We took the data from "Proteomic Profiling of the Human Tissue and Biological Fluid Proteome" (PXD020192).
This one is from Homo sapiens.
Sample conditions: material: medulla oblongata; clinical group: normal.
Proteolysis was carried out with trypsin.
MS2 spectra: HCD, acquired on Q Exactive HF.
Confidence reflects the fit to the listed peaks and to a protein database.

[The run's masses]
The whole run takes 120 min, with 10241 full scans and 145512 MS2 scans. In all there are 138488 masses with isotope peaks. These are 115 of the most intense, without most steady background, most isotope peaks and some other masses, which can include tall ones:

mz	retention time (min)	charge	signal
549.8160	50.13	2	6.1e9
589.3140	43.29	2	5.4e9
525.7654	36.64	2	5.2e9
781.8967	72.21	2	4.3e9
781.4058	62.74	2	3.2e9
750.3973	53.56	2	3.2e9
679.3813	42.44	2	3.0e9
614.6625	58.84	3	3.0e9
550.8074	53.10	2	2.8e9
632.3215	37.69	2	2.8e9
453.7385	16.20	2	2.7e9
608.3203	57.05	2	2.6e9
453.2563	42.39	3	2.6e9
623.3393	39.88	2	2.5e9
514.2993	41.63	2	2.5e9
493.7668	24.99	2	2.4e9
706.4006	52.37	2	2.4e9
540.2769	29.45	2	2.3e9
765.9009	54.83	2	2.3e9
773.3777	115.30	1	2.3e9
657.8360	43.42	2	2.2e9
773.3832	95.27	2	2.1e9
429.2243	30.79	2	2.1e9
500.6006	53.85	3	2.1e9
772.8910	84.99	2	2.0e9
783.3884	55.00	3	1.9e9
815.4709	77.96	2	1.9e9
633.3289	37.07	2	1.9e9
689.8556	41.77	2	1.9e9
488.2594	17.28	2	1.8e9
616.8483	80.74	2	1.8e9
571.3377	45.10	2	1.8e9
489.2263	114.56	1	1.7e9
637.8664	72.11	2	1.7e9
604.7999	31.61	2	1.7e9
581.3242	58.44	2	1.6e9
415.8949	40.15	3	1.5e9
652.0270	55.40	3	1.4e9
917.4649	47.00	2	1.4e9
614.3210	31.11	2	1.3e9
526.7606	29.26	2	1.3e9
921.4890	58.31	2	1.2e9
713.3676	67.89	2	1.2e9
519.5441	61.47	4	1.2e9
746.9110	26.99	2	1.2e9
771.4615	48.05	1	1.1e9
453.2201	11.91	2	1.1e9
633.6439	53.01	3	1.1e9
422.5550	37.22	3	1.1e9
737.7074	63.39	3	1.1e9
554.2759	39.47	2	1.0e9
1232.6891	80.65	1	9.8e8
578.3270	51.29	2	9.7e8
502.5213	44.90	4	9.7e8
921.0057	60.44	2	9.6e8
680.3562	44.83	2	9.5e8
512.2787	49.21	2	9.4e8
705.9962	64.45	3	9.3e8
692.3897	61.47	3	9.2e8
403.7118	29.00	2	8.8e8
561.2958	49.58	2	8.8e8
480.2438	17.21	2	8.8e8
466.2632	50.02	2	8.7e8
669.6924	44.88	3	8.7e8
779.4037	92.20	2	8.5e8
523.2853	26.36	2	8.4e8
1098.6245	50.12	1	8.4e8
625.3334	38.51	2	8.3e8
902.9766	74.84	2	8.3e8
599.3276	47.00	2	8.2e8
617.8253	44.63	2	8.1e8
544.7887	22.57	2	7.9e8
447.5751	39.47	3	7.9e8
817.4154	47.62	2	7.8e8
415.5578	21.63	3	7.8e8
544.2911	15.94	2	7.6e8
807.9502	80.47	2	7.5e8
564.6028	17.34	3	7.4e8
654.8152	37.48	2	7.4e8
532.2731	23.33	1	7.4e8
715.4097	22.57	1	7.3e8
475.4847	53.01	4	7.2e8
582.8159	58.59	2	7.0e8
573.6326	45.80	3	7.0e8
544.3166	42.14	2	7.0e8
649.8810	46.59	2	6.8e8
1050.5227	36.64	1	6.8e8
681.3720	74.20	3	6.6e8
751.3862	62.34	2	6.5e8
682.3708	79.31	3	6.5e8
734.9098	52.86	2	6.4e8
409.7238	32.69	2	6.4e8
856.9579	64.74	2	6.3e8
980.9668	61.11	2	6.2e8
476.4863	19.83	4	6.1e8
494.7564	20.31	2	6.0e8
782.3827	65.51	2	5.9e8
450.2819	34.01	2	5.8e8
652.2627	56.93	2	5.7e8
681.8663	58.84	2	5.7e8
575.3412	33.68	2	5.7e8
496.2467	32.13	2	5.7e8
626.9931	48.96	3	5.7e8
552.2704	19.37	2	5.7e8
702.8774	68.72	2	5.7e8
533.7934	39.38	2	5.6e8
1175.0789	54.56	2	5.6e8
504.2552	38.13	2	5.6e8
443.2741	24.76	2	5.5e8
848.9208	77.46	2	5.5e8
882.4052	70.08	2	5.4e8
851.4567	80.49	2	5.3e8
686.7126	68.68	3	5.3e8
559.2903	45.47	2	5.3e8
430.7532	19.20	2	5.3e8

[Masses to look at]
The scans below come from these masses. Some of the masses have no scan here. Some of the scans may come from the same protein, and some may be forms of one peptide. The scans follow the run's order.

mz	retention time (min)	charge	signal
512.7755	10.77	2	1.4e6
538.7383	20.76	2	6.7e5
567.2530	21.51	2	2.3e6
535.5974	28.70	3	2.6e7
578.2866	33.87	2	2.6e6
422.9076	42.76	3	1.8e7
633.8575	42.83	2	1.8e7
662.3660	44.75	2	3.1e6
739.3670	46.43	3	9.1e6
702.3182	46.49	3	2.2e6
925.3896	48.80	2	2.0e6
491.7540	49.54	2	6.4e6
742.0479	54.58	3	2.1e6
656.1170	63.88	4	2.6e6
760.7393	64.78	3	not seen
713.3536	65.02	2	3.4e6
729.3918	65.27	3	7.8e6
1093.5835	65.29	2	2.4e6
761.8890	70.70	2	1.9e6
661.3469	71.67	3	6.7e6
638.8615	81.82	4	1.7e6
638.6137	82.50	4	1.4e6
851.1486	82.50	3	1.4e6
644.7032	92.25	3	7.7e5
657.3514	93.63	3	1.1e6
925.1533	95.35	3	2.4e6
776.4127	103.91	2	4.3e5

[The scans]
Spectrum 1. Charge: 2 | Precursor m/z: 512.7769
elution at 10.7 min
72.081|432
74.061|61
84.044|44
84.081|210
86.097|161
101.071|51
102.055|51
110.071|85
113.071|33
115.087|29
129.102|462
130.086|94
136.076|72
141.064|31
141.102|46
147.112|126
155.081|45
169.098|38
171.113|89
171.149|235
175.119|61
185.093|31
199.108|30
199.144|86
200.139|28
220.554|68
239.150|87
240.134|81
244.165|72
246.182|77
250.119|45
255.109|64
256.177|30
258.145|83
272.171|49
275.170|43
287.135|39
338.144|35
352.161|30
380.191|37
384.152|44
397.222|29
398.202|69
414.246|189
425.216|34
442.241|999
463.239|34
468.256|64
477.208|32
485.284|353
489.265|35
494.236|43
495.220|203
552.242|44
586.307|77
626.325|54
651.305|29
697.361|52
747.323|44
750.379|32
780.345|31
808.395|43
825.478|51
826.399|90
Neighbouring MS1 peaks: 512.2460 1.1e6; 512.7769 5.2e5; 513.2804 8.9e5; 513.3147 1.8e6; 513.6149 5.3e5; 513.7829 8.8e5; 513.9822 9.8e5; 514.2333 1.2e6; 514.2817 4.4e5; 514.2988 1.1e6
Annotated peaks: 147.11 -> y1, 275.17 -> y2, 489.27 -> y4, 626.33 -> y5, 697.36 -> y6, 826.40 -> y7, 463.24 -> y8^2, 199.14 -> b2, 750.38 -> b7, 129.10 -> y1-H2O, 130.09 -> y1-NH3, 258.15 -> y2-NH3, 808.40 -> y7-H2O, 171.15 -> a2, 338.14 -> internal EAH, 352.16 -> internal HVD, 72.08 -> Imm-V, 84.04 -> Imm-E-H2O, 84.08 -> Imm-K-NH3, 101.07 -> Imm-Q, 102.06 -> Imm-E, 110.07 -> Imm-H
Possible identities: {"VVEAHVDQK": 0.98}

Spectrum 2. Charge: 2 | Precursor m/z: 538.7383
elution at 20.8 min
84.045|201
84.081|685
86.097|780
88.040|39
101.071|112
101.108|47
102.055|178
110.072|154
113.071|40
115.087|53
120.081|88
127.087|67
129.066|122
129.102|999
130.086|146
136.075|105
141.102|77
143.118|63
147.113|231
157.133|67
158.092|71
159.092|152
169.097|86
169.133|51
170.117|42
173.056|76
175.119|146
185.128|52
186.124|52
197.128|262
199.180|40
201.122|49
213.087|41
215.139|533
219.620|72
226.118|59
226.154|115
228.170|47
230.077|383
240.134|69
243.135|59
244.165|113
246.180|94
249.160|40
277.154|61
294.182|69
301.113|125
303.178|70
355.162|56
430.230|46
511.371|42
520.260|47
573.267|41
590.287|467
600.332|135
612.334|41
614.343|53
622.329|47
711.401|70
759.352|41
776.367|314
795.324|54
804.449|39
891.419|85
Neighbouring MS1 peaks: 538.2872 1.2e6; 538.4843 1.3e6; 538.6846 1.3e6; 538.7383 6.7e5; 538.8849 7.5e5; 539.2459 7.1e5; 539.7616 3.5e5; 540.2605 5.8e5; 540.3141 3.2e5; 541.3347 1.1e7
Annotated peaks: 175.12 -> y1, 303.18 -> y2, 590.29 -> y5, 776.37 -> y6, 173.06 -> b2, 230.08 -> b3, 301.11 -> b4, 158.09 -> y1-NH3, 573.27 -> y5-NH3, 88.04 -> a1, 84.05 -> Imm-E-H2O, 101.07 -> Imm-Q, 102.06 -> Imm-E, 159.09 -> Imm-W
Possible identities: {"DGGAWGTEQR": 0.90}

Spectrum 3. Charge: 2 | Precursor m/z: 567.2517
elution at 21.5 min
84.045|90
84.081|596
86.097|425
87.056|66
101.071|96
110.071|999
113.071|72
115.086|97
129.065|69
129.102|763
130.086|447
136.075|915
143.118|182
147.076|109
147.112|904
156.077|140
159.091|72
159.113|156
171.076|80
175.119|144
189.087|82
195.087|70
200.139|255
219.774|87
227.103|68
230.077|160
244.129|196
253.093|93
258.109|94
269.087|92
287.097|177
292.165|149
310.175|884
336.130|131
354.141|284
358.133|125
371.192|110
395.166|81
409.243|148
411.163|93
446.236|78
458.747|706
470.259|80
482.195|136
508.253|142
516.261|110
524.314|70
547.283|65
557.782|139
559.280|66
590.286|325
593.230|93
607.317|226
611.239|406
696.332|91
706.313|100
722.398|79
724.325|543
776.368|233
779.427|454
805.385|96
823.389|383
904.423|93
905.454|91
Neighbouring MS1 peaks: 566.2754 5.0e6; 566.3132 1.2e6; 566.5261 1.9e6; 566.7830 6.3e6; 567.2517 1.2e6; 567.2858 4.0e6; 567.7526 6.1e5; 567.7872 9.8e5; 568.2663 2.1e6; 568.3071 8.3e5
Annotated peaks: 175.12 -> y1, 590.29 -> y5, 776.37 -> y6, 904.42 -> y8, 230.08 -> b2, 287.10 -> b3, 358.13 -> b4, 269.09 -> b3-H2O, 84.05 -> Imm-E-H2O, 101.07 -> Imm-Q, 159.09 -> Imm-W
Possible identities: {"[Carbamidomethyl]-DGGAWGTEQR": 0.20, "D[Carbamidomethyl]GGAWGTEQR": 0.10, "none of these": 0.70}
Same sequence; the site is what is uncertain.

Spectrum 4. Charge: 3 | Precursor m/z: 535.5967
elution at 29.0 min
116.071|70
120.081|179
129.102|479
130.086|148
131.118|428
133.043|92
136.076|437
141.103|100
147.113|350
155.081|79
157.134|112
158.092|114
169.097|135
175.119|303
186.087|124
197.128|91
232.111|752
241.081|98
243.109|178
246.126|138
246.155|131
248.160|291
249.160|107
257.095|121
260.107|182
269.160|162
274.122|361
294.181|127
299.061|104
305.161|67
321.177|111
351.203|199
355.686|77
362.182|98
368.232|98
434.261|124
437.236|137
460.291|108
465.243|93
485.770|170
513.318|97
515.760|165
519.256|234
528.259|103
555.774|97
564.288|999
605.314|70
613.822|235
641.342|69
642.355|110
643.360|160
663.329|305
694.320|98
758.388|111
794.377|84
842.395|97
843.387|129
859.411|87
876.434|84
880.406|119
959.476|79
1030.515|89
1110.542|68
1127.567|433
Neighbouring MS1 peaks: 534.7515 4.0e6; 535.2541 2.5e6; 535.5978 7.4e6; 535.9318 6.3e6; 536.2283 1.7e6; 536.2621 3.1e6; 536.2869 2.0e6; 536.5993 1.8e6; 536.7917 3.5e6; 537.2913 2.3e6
Annotated peaks: no ion series assigned
Possible identities: no reliable match

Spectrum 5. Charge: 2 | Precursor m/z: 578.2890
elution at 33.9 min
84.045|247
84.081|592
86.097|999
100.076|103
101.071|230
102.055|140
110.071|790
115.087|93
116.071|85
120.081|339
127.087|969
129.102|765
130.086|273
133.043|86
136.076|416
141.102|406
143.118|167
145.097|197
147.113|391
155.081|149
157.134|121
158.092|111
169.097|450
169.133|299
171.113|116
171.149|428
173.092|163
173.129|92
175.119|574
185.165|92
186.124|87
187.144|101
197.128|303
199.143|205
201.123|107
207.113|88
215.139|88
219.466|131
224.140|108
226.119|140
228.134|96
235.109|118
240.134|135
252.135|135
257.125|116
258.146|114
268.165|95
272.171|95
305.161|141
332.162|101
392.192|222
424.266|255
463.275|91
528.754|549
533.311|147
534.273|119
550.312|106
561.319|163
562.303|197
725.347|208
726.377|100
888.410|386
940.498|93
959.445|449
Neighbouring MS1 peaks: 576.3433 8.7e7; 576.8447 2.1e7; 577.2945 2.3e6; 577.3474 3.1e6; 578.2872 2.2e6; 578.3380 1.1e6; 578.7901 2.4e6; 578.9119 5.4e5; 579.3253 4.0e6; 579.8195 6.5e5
Annotated peaks: 147.11 -> y1, 725.35 -> y6, 888.41 -> y7, 959.45 -> y8, 528.75 -> y9^2, 197.13 -> b2, 268.17 -> b3, 129.10 -> y1-H2O, 130.09 -> y1-NH3, 169.13 -> a2, 332.16 -> internal PAY, 84.05 -> Imm-Q-NH3, 84.08 -> Imm-K-NH3, 101.07 -> Imm-Q, 120.08 -> Imm-F, 136.08 -> Imm-Y
Possible identities: {"VPAYSQDTFK": 0.99}

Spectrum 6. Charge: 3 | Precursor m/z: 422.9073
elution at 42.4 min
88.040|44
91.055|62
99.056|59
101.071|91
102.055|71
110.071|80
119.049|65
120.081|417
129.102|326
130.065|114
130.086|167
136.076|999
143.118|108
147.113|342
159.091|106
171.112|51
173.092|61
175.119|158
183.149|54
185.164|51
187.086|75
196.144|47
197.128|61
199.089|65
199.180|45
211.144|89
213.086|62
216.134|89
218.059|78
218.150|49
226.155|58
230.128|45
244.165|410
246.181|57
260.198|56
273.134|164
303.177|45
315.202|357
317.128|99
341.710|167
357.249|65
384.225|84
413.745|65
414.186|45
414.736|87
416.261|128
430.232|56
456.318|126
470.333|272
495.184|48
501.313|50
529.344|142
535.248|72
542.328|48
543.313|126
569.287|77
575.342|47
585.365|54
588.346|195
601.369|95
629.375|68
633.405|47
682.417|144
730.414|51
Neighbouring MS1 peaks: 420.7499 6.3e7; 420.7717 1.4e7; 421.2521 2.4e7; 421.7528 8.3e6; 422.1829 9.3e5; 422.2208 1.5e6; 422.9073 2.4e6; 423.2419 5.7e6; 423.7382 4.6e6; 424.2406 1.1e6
Annotated peaks: 147.11 -> y1, 244.17 -> y2, 357.25 -> y3, 470.33 -> y4, 535.25 -> b4, 129.10 -> y1-H2O, 130.09 -> y1-NH3, 226.16 -> y2-H2O, 88.04 -> Imm-D, 101.07 -> Imm-Q, 136.08 -> Imm-Y
Possible identities: {"YKQDVYLLPK": 0.99}

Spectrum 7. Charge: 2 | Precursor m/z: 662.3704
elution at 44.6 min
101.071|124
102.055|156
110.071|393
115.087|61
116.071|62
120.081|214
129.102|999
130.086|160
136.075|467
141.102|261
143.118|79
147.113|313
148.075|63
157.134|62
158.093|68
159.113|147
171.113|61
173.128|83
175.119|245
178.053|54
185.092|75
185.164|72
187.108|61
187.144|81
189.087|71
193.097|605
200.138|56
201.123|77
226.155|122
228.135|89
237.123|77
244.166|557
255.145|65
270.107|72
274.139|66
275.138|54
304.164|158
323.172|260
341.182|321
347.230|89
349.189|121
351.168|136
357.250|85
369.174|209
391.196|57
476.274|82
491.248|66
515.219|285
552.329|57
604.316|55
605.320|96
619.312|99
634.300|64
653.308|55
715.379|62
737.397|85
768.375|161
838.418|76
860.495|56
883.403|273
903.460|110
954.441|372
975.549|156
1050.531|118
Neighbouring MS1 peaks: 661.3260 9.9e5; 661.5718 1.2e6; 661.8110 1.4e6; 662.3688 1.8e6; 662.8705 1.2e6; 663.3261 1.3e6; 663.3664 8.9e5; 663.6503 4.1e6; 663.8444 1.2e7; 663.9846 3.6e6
Relative to scan 6, this peptide measures about 57.03 Da heavier. The peaks in common include that scan's y1, y2 and y3.
Annotated peaks: 147.11 -> y1, 244.17 -> y2, 357.25 -> y3, 975.55 -> y8, 552.33 -> y9^2, 349.19 -> b2, 129.10 -> y1-H2O, 130.09 -> y1-NH3, 226.16 -> y2-H2O, 193.10 -> a1, 491.25 -> internal DVYL, 101.07 -> Imm-Q, 136.08 -> Imm-Y
Possible identities: {"[Carbamidomethyl]-YKQDVYLLPK": 0.85, "none of these": 0.15}

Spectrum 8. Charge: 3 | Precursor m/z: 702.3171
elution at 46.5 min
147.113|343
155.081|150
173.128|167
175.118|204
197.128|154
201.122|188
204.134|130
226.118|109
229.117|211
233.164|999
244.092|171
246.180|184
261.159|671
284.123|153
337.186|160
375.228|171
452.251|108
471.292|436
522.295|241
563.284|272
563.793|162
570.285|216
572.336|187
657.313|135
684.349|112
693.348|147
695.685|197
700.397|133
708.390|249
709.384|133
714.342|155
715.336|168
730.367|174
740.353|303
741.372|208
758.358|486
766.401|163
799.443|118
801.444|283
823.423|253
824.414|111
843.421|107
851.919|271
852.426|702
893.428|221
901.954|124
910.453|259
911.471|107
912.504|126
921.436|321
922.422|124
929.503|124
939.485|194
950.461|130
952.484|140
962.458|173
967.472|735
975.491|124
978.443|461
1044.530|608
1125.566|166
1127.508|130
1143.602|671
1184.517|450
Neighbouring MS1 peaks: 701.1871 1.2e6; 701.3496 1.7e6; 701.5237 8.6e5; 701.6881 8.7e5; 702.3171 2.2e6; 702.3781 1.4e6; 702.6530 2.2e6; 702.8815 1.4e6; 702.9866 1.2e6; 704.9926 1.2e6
Annotated peaks: 147.11 -> y1, 246.18 -> y2, 375.23 -> y3, 522.30 -> y4, 708.39 -> y6, 823.42 -> y7, 910.45 -> y8, 967.47 -> y9, 1127.51 -> y10, 1184.52 -> y11, 570.29 -> b5, 657.31 -> b6, 758.36 -> b7, 921.44 -> b8, 978.44 -> b9, 893.43 -> y8-NH3, 950.46 -> y9-NH3, 740.35 -> b7-H2O, 730.37 -> a7
Possible identities: {"VRGPC[Carbamidomethyl]STYGC[Carbamidomethyl]GSDSVFEVK": 0.99}
Apparently also in the isolation window: FIVDQTQTPNLK (2+), giving 261.16 -> b2, 471.29 -> y4, 572.34 -> y5, 700.40 -> y6, 801.44 -> y7, 929.50 -> y8, 1044.53 -> y9, 1143.60 -> y10

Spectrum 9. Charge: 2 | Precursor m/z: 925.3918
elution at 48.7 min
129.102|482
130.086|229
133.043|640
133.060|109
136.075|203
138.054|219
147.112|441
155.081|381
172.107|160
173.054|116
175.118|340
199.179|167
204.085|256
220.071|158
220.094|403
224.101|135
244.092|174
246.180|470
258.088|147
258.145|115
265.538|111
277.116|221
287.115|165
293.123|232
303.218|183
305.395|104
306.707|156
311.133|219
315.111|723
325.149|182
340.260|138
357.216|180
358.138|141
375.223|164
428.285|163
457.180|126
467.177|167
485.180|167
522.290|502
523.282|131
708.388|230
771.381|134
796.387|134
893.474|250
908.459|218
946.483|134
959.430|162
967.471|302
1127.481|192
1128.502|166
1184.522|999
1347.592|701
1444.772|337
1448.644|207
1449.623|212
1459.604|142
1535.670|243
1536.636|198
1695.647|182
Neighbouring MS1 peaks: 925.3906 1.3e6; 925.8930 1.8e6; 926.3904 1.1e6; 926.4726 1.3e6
Compared with scan 8, this peptide measures about 255.16 Da lighter. Shared peaks include that scan's y1, y2, y3, y4, y6, y9 and y11.
Annotated peaks: 147.11 -> y1, 246.18 -> y2, 375.22 -> y3, 522.29 -> y4, 708.39 -> y6, 967.47 -> y9, 1184.52 -> y11, 1347.59 -> y12, 1448.64 -> y13, 1535.67 -> y14, 155.08 -> b2, 315.11 -> b3, 129.10 -> y1-H2O, 130.09 -> y1-NH3, 357.22 -> y3-H2O, 485.18 -> b5-H2O, 287.12 -> a3, 258.09 -> internal PC[Carbamidomethyl], 277.12 -> internal FE, 133.04 -> Imm-C(cam), 136.08 -> Imm-Y
Possible identities: {"GPC[Carbamidomethyl]STYGC[Carbamidomethyl]GSDSVFEVK": 0.99}

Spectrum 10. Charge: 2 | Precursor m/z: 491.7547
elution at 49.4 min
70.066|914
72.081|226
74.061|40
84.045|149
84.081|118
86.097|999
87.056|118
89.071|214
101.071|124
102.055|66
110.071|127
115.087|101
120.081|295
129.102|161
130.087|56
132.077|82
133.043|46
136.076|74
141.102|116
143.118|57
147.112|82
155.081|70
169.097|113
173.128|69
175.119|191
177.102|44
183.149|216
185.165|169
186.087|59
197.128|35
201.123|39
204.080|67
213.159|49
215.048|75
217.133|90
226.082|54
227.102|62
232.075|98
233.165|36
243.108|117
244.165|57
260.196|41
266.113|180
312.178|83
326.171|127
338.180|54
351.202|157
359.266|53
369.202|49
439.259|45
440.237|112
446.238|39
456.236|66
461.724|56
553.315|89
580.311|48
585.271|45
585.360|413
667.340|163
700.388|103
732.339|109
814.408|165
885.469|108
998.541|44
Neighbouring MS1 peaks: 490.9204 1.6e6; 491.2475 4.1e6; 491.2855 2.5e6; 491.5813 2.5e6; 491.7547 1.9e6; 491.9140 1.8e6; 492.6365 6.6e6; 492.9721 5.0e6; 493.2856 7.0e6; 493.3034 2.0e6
Annotated peaks: 175.12 -> y1, 338.18 -> y2, 580.31 -> y4, 667.34 -> y5, 814.41 -> y6, 456.24 -> y7^2, 169.10 -> b2, 141.10 -> a2, 70.07 -> Imm-P, 84.05 -> Imm-E-H2O, 86.10 -> Imm-L/I, 102.06 -> Imm-E, 120.08 -> Imm-F, 136.08 -> Imm-Y
Possible identities: {"APFSLEYR": 0.90}

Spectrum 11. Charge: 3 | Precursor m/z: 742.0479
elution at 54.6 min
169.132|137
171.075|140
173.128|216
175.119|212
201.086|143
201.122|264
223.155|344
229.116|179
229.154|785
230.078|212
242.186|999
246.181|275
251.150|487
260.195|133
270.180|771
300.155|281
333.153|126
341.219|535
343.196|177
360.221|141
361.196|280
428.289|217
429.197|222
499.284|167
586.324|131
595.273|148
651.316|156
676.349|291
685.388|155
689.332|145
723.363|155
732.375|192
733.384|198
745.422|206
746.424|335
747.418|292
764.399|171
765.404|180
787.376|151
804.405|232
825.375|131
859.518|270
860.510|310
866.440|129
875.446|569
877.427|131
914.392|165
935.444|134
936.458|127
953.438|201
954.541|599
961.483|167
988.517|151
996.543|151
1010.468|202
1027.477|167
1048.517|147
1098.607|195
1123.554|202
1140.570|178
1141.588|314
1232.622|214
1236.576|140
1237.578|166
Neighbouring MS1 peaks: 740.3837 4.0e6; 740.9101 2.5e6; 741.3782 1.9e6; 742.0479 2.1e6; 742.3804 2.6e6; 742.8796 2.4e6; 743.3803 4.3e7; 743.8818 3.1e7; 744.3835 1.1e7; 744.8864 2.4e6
Annotated peaks: 260.20 -> y2, 676.35 -> y6, 804.41 -> y7, 875.45 -> y8, 988.52 -> y9, 300.16 -> b3, 961.48 -> b8, 1048.52 -> b9, 242.19 -> y2-H2O, 787.38 -> y7-NH3
Possible identities: {"LGELKEQYSTSLAQSEAELK": 0.90}

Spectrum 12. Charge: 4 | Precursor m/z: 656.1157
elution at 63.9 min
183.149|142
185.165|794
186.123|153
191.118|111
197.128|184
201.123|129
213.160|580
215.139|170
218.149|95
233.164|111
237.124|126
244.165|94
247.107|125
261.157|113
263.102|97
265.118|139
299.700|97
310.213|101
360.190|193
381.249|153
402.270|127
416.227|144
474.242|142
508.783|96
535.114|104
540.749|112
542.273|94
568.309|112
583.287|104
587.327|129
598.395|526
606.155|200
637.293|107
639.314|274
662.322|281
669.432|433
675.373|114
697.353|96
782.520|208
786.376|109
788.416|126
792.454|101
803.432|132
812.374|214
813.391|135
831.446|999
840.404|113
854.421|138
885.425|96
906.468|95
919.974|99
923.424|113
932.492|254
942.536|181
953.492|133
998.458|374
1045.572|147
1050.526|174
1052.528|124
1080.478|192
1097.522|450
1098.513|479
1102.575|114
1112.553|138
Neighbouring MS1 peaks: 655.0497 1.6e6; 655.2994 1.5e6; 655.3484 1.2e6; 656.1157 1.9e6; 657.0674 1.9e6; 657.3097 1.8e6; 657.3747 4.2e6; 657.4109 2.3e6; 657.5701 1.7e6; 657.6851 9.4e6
Annotated peaks: 218.15 -> y2, 402.27 -> y4, 598.40 -> y6, 299.70 -> y6^2, 669.43 -> y7, 782.52 -> y8, 942.54 -> y9, 1102.58 -> y10, 803.43 -> y22^3, 213.16 -> b2, 919.97 -> b16^2, 201.12 -> y2-NH3, 831.45 -> b15-NH3^2, 185.17 -> a2, 310.21 -> internal PVL, 381.25 -> internal PIGL, 542.27 -> internal KEFH
Possible identities: {"VLKEFHQAGKPIGLC[Carbamidomethyl]C[Carbamidomethyl]IAPVLAAK selected as M+1": 0.85, "none of these": 0.15}

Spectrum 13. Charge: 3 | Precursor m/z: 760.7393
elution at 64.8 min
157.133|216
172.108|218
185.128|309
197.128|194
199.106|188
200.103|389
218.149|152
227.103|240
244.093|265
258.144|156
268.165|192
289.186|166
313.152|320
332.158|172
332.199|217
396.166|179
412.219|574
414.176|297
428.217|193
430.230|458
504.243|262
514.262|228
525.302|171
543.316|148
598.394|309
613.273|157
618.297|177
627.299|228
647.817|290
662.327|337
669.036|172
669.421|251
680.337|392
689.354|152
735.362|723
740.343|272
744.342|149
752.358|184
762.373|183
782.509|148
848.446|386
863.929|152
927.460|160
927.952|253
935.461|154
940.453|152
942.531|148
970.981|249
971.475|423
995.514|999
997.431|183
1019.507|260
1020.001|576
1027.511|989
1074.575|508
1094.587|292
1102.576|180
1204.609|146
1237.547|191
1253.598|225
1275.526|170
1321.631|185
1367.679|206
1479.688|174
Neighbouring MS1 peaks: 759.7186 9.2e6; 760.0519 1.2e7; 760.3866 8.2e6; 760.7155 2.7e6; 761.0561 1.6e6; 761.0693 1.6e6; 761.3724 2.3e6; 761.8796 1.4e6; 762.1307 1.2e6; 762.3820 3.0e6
Annotated peaks: 218.15 -> y2, 289.19 -> y3, 598.39 -> y6, 669.42 -> y7, 782.51 -> y8, 942.53 -> y9, 1102.58 -> y10, 414.18 -> b3, 613.27 -> b5, 396.17 -> b3-H2O, 1321.63 -> b12-NH3
Possible identities: {"EFHQAGKPIGLC[Carbamidomethyl]C[Carbamidomethyl]IAPVLAAK": 0.90}
Apparently also in the isolation window: ALNEVFIGESLSSR (2+), giving 185.13 -> b2, 735.36 -> y7, 848.45 -> y8, 995.51 -> y9, 1094.59 -> y10

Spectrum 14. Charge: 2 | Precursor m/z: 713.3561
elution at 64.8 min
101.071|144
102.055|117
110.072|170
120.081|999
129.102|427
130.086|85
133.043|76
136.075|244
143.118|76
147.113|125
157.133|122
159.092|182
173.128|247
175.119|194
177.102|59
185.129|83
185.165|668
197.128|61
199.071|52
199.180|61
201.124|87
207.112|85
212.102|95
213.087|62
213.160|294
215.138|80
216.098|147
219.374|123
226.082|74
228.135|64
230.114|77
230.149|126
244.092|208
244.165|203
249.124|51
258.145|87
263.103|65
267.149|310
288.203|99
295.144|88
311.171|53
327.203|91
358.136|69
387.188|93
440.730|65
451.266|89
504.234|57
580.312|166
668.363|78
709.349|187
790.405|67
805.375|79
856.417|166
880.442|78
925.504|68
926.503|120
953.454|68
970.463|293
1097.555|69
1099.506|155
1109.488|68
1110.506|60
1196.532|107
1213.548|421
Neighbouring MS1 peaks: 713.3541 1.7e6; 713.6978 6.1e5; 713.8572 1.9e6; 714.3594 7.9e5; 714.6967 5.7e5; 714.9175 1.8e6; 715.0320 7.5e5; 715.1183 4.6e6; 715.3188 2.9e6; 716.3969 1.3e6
Annotated peaks: 175.12 -> y1, 288.20 -> y2, 451.27 -> y3, 580.31 -> y4, 709.35 -> y5, 856.42 -> y6, 970.46 -> y7, 1099.51 -> y8, 1213.55 -> y9, 213.16 -> b2, 327.20 -> b3, 1196.53 -> y9-NH3, 185.17 -> a2, 216.10 -> internal NE-CO, 226.08 -> internal NE-H2O, 244.09 -> internal NE, 358.14 -> internal NEN, 102.06 -> Imm-E, 120.08 -> Imm-F, 136.08 -> Imm-Y
Possible identities: {"LVNENFEEYLR": 0.99}

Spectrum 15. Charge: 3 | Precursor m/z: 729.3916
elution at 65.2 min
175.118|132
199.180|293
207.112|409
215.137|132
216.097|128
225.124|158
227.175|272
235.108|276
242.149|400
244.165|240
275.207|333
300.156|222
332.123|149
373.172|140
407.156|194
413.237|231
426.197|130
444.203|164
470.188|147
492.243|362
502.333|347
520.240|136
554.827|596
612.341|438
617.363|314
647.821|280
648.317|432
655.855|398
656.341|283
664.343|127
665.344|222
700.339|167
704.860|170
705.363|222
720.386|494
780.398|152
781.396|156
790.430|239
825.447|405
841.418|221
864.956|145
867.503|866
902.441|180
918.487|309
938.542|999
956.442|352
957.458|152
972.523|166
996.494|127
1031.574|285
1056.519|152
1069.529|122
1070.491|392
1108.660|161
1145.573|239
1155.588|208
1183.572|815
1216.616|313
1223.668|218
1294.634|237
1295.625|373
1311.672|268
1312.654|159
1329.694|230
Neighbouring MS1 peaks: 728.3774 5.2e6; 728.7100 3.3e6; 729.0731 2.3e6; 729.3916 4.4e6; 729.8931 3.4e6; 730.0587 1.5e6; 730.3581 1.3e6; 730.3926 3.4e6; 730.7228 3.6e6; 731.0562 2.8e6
Annotated peaks: 790.43 -> y7, 918.49 -> y8, 1031.57 -> y9, 227.18 -> b2, 902.44 -> b9, 1056.52 -> b11, 1155.59 -> b12, 199.18 -> a2
Possible identities: {"LLSDTVASDPGVLQEQLATTK": 0.90}

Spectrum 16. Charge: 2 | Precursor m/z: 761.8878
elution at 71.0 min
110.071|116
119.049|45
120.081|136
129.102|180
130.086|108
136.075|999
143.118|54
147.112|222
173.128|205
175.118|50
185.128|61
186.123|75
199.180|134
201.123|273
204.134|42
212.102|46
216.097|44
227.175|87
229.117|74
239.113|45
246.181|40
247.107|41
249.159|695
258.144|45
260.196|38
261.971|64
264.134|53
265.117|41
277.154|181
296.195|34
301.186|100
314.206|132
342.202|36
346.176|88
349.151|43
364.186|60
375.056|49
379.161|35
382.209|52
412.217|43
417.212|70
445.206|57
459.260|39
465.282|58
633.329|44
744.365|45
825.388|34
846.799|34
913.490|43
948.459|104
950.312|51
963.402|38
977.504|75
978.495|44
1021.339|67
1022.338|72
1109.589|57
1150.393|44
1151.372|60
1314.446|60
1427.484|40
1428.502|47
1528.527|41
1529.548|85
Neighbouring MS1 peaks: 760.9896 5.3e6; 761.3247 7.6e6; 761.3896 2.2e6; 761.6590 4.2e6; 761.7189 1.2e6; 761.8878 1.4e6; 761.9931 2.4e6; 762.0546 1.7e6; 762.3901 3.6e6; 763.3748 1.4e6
Annotated peaks: 147.11 -> y1, 204.13 -> y2, 301.19 -> y3, 633.33 -> y6, 948.46 -> y8, 349.15 -> b3, 129.10 -> y1-H2O, 130.09 -> y1-NH3, 186.12 -> y2-H2O, 445.21 -> b4-NH3, 264.13 -> a2, 120.08 -> Imm-F, 136.08 -> Imm-Y
Possible identities: {"QYGIIPW[Dioxidation]NAFPGK": 0.65, "none of these": 0.35}

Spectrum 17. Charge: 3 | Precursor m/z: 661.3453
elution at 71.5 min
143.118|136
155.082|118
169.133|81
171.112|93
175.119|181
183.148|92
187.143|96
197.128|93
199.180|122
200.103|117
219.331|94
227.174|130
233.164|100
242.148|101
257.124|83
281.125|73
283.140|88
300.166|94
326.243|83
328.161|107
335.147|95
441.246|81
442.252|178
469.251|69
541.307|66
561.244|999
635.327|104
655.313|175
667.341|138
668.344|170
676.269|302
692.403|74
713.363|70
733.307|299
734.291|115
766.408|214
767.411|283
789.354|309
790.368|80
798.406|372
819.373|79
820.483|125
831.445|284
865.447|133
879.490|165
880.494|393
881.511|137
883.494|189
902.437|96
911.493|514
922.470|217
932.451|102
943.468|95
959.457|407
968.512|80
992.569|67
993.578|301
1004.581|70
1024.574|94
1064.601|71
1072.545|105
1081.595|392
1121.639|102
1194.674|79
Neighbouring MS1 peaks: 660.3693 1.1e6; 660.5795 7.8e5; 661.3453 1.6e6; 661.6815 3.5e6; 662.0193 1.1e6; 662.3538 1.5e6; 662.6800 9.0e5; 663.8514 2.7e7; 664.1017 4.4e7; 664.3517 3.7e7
Annotated peaks: 469.25 -> y5, 655.31 -> y7, 328.16 -> y7^2, 865.45 -> y9, 922.47 -> y10, 635.33 -> y13^2, 197.13 -> b2, 713.36 -> b7, 943.47 -> b9-H2O, 169.13 -> a2
Possible identities: {"VPGSPFQFTVGPLGEGGAHK": 0.80, "none of these": 0.20}

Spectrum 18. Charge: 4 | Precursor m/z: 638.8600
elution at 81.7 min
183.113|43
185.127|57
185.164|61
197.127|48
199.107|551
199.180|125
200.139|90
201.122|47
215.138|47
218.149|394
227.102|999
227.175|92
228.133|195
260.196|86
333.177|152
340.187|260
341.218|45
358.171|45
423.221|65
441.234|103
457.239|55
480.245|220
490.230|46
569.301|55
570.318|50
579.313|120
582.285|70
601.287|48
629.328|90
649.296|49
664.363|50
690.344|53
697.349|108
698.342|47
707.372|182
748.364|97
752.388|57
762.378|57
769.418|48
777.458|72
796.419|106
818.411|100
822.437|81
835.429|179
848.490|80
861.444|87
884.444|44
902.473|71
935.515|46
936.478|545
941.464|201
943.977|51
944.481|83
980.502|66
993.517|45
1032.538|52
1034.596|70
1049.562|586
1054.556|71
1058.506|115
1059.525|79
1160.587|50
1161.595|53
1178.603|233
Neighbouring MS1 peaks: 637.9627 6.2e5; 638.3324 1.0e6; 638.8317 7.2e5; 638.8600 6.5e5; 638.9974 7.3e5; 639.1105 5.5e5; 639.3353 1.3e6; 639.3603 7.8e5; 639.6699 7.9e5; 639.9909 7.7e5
Annotated peaks: 260.20 -> y2, 902.47 -> y8, 943.98 -> y18^2, 993.52 -> y19^2, 228.13 -> b2, 341.22 -> b3, 835.43 -> y16-NH3^2, 200.14 -> a2, 944.48 -> y18^2 isotope
Possible identities: {"LNIIIVAEGAIDKN[Deamidated]GKPITSEDIK": 0.35, "none of these": 0.65}

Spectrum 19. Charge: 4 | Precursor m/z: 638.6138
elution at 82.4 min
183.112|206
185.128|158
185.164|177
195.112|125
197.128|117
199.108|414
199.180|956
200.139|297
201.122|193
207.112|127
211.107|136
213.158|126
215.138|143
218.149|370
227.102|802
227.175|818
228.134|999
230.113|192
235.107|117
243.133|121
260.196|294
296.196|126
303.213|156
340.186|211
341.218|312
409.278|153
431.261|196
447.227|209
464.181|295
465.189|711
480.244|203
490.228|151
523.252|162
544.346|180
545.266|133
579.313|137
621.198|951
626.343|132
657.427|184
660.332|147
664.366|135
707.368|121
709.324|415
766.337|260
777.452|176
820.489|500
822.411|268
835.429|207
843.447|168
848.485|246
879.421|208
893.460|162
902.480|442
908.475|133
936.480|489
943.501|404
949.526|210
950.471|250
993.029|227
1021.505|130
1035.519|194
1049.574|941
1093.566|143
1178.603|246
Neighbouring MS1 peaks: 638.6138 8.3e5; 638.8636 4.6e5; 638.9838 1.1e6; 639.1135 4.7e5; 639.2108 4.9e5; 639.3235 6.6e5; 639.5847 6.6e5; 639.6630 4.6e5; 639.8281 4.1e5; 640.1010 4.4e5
Annotated peaks: 260.20 -> y2, 902.48 -> y8, 843.45 -> y16^2, 943.50 -> y18^2, 993.03 -> y19^2, 1049.57 -> y20^2, 228.13 -> b2, 341.22 -> b3, 211.11 -> b2-NH3, 200.14 -> a2
Possible identities: {"LNIIIVAEGAIDKNGKPITSEDIK": 0.90}
Apparently also in the isolation window: LLTQYILNLGK (2+), giving 227.18 -> b2, 431.26 -> y4, 544.35 -> y5, 657.43 -> y6, 820.49 -> y7

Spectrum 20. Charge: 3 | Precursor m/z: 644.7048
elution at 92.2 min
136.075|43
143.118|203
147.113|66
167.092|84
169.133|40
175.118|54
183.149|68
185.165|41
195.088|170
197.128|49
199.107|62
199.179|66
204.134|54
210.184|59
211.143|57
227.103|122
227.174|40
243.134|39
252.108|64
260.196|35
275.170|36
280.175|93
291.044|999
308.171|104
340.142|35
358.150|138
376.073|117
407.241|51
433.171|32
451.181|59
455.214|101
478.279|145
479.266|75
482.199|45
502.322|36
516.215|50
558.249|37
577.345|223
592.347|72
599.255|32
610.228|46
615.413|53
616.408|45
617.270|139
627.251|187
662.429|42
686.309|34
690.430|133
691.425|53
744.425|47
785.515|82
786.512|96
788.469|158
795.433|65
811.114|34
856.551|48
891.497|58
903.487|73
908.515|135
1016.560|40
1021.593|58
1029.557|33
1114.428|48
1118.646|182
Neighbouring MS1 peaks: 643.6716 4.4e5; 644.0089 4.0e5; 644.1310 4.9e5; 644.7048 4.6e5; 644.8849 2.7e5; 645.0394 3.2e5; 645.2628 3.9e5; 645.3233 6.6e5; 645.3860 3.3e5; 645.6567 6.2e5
Annotated peaks: 147.11 -> y1, 204.13 -> y2, 479.27 -> y4, 592.35 -> y5, 691.43 -> y6, 788.47 -> y7, 903.49 -> y8, 195.09 -> b1, 308.17 -> b2, 407.24 -> b3, 478.28 -> b4, 577.35 -> b5, 690.43 -> b6, 167.09 -> a1, 280.18 -> a2, 455.21 -> internal PEID
Possible identities: {"[Carbamidomethyl]-HIVAVLPEIDPVLFQGK": 0.85, "none of these": 0.15}

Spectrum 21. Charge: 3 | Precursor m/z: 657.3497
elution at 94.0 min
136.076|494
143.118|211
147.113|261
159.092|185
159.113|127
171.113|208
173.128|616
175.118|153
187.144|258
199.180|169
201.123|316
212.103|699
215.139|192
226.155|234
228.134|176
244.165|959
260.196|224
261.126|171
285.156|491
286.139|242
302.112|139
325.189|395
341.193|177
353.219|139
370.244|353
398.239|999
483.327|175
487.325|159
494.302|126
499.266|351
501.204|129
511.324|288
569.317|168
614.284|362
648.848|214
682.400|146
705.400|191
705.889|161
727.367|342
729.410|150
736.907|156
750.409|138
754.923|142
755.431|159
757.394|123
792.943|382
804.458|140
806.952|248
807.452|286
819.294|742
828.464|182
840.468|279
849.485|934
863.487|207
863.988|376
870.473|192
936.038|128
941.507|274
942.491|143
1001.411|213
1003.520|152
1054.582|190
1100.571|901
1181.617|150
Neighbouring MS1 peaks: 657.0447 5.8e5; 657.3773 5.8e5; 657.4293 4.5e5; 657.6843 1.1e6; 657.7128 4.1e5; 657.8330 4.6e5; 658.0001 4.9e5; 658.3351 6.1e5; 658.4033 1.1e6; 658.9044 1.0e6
Annotated peaks: 147.11 -> y1, 341.19 -> y2, 499.27 -> y4, 614.28 -> y5, 727.37 -> y6, 840.47 -> y7, 1003.52 -> y8, 1100.57 -> y9, 171.11 -> b2, 757.39 -> b7, 870.47 -> b8, 143.12 -> a2, 286.14 -> internal GLD, 325.19 -> internal PNL, 136.08 -> Imm-Y
Possible identities: {"LGLDFPNLPYLIDGTH[Carbamidomethyl]K": 0.90}

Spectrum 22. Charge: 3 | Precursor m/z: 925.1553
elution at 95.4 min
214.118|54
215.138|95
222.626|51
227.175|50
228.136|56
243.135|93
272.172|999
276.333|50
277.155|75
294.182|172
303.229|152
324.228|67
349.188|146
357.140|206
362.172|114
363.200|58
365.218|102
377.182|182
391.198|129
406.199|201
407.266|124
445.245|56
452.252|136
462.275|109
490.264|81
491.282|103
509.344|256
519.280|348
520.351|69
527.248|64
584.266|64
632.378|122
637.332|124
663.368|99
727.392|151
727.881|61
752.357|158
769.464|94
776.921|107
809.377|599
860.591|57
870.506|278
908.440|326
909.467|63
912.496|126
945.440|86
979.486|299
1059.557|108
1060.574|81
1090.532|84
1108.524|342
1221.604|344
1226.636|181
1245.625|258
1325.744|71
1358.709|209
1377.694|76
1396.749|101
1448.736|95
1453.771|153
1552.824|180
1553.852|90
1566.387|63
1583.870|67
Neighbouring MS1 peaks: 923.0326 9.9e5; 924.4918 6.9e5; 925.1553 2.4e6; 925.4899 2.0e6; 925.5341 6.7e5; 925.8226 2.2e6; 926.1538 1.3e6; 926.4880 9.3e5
Annotated peaks: 294.18 -> y2, 365.22 -> y3, 452.25 -> y4, 637.33 -> y6, 752.36 -> y7, 809.38 -> y8, 908.44 -> y9, 979.49 -> y10, 1108.52 -> y11, 1221.60 -> y12, 1377.69 -> y14, 1448.74 -> y15, 509.34 -> b4, 769.46 -> b6, 870.51 -> b7, 1226.64 -> b11, 663.37 -> b12^2, 1396.75 -> b13, 1453.77 -> b14, 727.39 -> b14^2, 1552.82 -> b15, 776.92 -> b15^2, 277.16 -> y2-NH3, 1090.53 -> y11-H2O, 215.14 -> internal IE-CO, 227.18 -> internal LL, 228.14 -> internal VAG, 243.14 -> internal IE, 324.23 -> internal PLL, 357.14 -> internal PGSD, 362.17 -> internal PYT, 377.18 -> internal ASAF, 527.25 -> internal PGSDVA
Possible identities: {"[Carbamidomethyl]-KPLLPYTPGSDVAGVIEAVGDNASAFK": 0.45, "K[Carbamidomethyl]PLLPYTPGSDVAGVIEAVGDNASAFK": 0.15, "none of these": 0.40}
Same sequence; the site is what is uncertain.

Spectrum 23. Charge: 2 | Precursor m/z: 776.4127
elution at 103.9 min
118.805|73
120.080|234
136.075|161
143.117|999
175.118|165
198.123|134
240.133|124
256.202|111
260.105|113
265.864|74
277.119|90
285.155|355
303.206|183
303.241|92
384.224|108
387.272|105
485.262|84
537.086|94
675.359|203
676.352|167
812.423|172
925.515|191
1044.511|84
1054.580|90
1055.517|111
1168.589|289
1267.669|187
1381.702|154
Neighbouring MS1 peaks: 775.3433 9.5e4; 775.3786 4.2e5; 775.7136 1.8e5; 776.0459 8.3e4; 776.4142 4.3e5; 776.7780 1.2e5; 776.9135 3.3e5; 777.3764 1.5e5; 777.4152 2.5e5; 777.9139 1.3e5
Annotated peaks: 1168.59 -> y11, 1267.67 -> y12, 1381.70 -> y13, 285.16 -> b3, 384.22 -> b4, 485.26 -> b5, 143.12 -> a2, 120.08 -> Imm-F
Possible identities: {"GLNVTLSSTGRN[Deamidated]GFK": 0.35, "none of these": 0.65}

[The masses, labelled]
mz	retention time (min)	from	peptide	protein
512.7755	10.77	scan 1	VVEAHVDQK	GATD3
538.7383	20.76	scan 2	DGGAWGTEQR	LGALS1
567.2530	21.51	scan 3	[Carbamidomethyl]-DGGAWGTEQR (only a guess)	LGALS1, if the peptide is right
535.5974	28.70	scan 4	unknown	-
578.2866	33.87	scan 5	VPAYSQDTFK	RPN1
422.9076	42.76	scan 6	YKQDVYLLPK	AHCYL2 (or a close relative)
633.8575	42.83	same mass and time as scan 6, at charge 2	YKQDVYLLPK	AHCYL2 (or a close relative)
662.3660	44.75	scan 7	[Carbamidomethyl]-YKQDVYLLPK	AHCYL2 (or a close relative)
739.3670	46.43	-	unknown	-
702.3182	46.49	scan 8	VRGPC[Carbamidomethyl]STYGC[Carbamidomethyl]GSDSVFEVK	PLSCR4
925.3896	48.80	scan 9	GPC[Carbamidomethyl]STYGC[Carbamidomethyl]GSDSVFEVK	PLSCR4
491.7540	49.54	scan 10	APFSLEYR	PPA1
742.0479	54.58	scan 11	LGELKEQYSTSLAQSEAELK	MACF1
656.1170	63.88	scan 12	VLKEFHQAGKPIGLC[Carbamidomethyl]C[Carbamidomethyl]IAPVLAAK selected as M+1	GATD3
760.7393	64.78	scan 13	EFHQAGKPIGLC[Carbamidomethyl]C[Carbamidomethyl]IAPVLAAK	GATD3
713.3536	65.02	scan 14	LVNENFEEYLR	RBP1
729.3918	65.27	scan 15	LLSDTVASDPGVLQEQLATTK	MACF1
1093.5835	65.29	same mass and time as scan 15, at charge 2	LLSDTVASDPGVLQEQLATTK	MACF1
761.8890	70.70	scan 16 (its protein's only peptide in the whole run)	QYGIIPW[Dioxidation]NAFPGK (uncertain)	GPM6B, if the peptide is right (rests on one peptide)
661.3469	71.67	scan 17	VPGSPFQFTVGPLGEGGAHK (uncertain)	FLNA (or a close relative), if the peptide is right
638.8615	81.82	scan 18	LNIIIVAEGAIDKN[Deamidated]GKPITSEDIK (only a guess)	PFKM, if the peptide is right
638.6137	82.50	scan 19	LNIIIVAEGAIDKNGKPITSEDIK	PFKM
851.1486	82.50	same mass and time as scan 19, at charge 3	LNIIIVAEGAIDKNGKPITSEDIK	PFKM
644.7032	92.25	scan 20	[Carbamidomethyl]-HIVAVLPEIDPVLFQGK	NAGK
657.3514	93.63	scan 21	LGLDFPNLPYLIDGTH[Carbamidomethyl]K	GSTM2
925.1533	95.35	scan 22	[Carbamidomethyl]-KPLLPYTPGSDVAGVIEAVGDNASAFK (only a guess)	CRYZ, if the peptide is right
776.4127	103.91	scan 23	GLNVTLSSTGRN[Deamidated]GFK (only a guess)	C4A (or a close relative), if the peptide is right

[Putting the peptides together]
- Scans 1, 12 and 13: 3 peptides of Glutamine amidotransferase-like class 1 domain-containing protein 3, mitochondrial (GATD3, P0DPI2). These scans cover residues 162-185 and 225-233 of its 268 residues.
- Scans 8 and 9: 2 peptides of Phospholipid scramblase 4 (PLSCR4, Q9NRQ2). These scans cover residues 246-264 of its 329 residues.
- Scans 11 and 15: 2 peptides of Microtubule-actin cross-linking factor 1, isoforms 1/2/3/4/5 (MACF1, Q9UPN3). These scans cover residues 3856-3875 and 4025-4045 of its 7388 residues.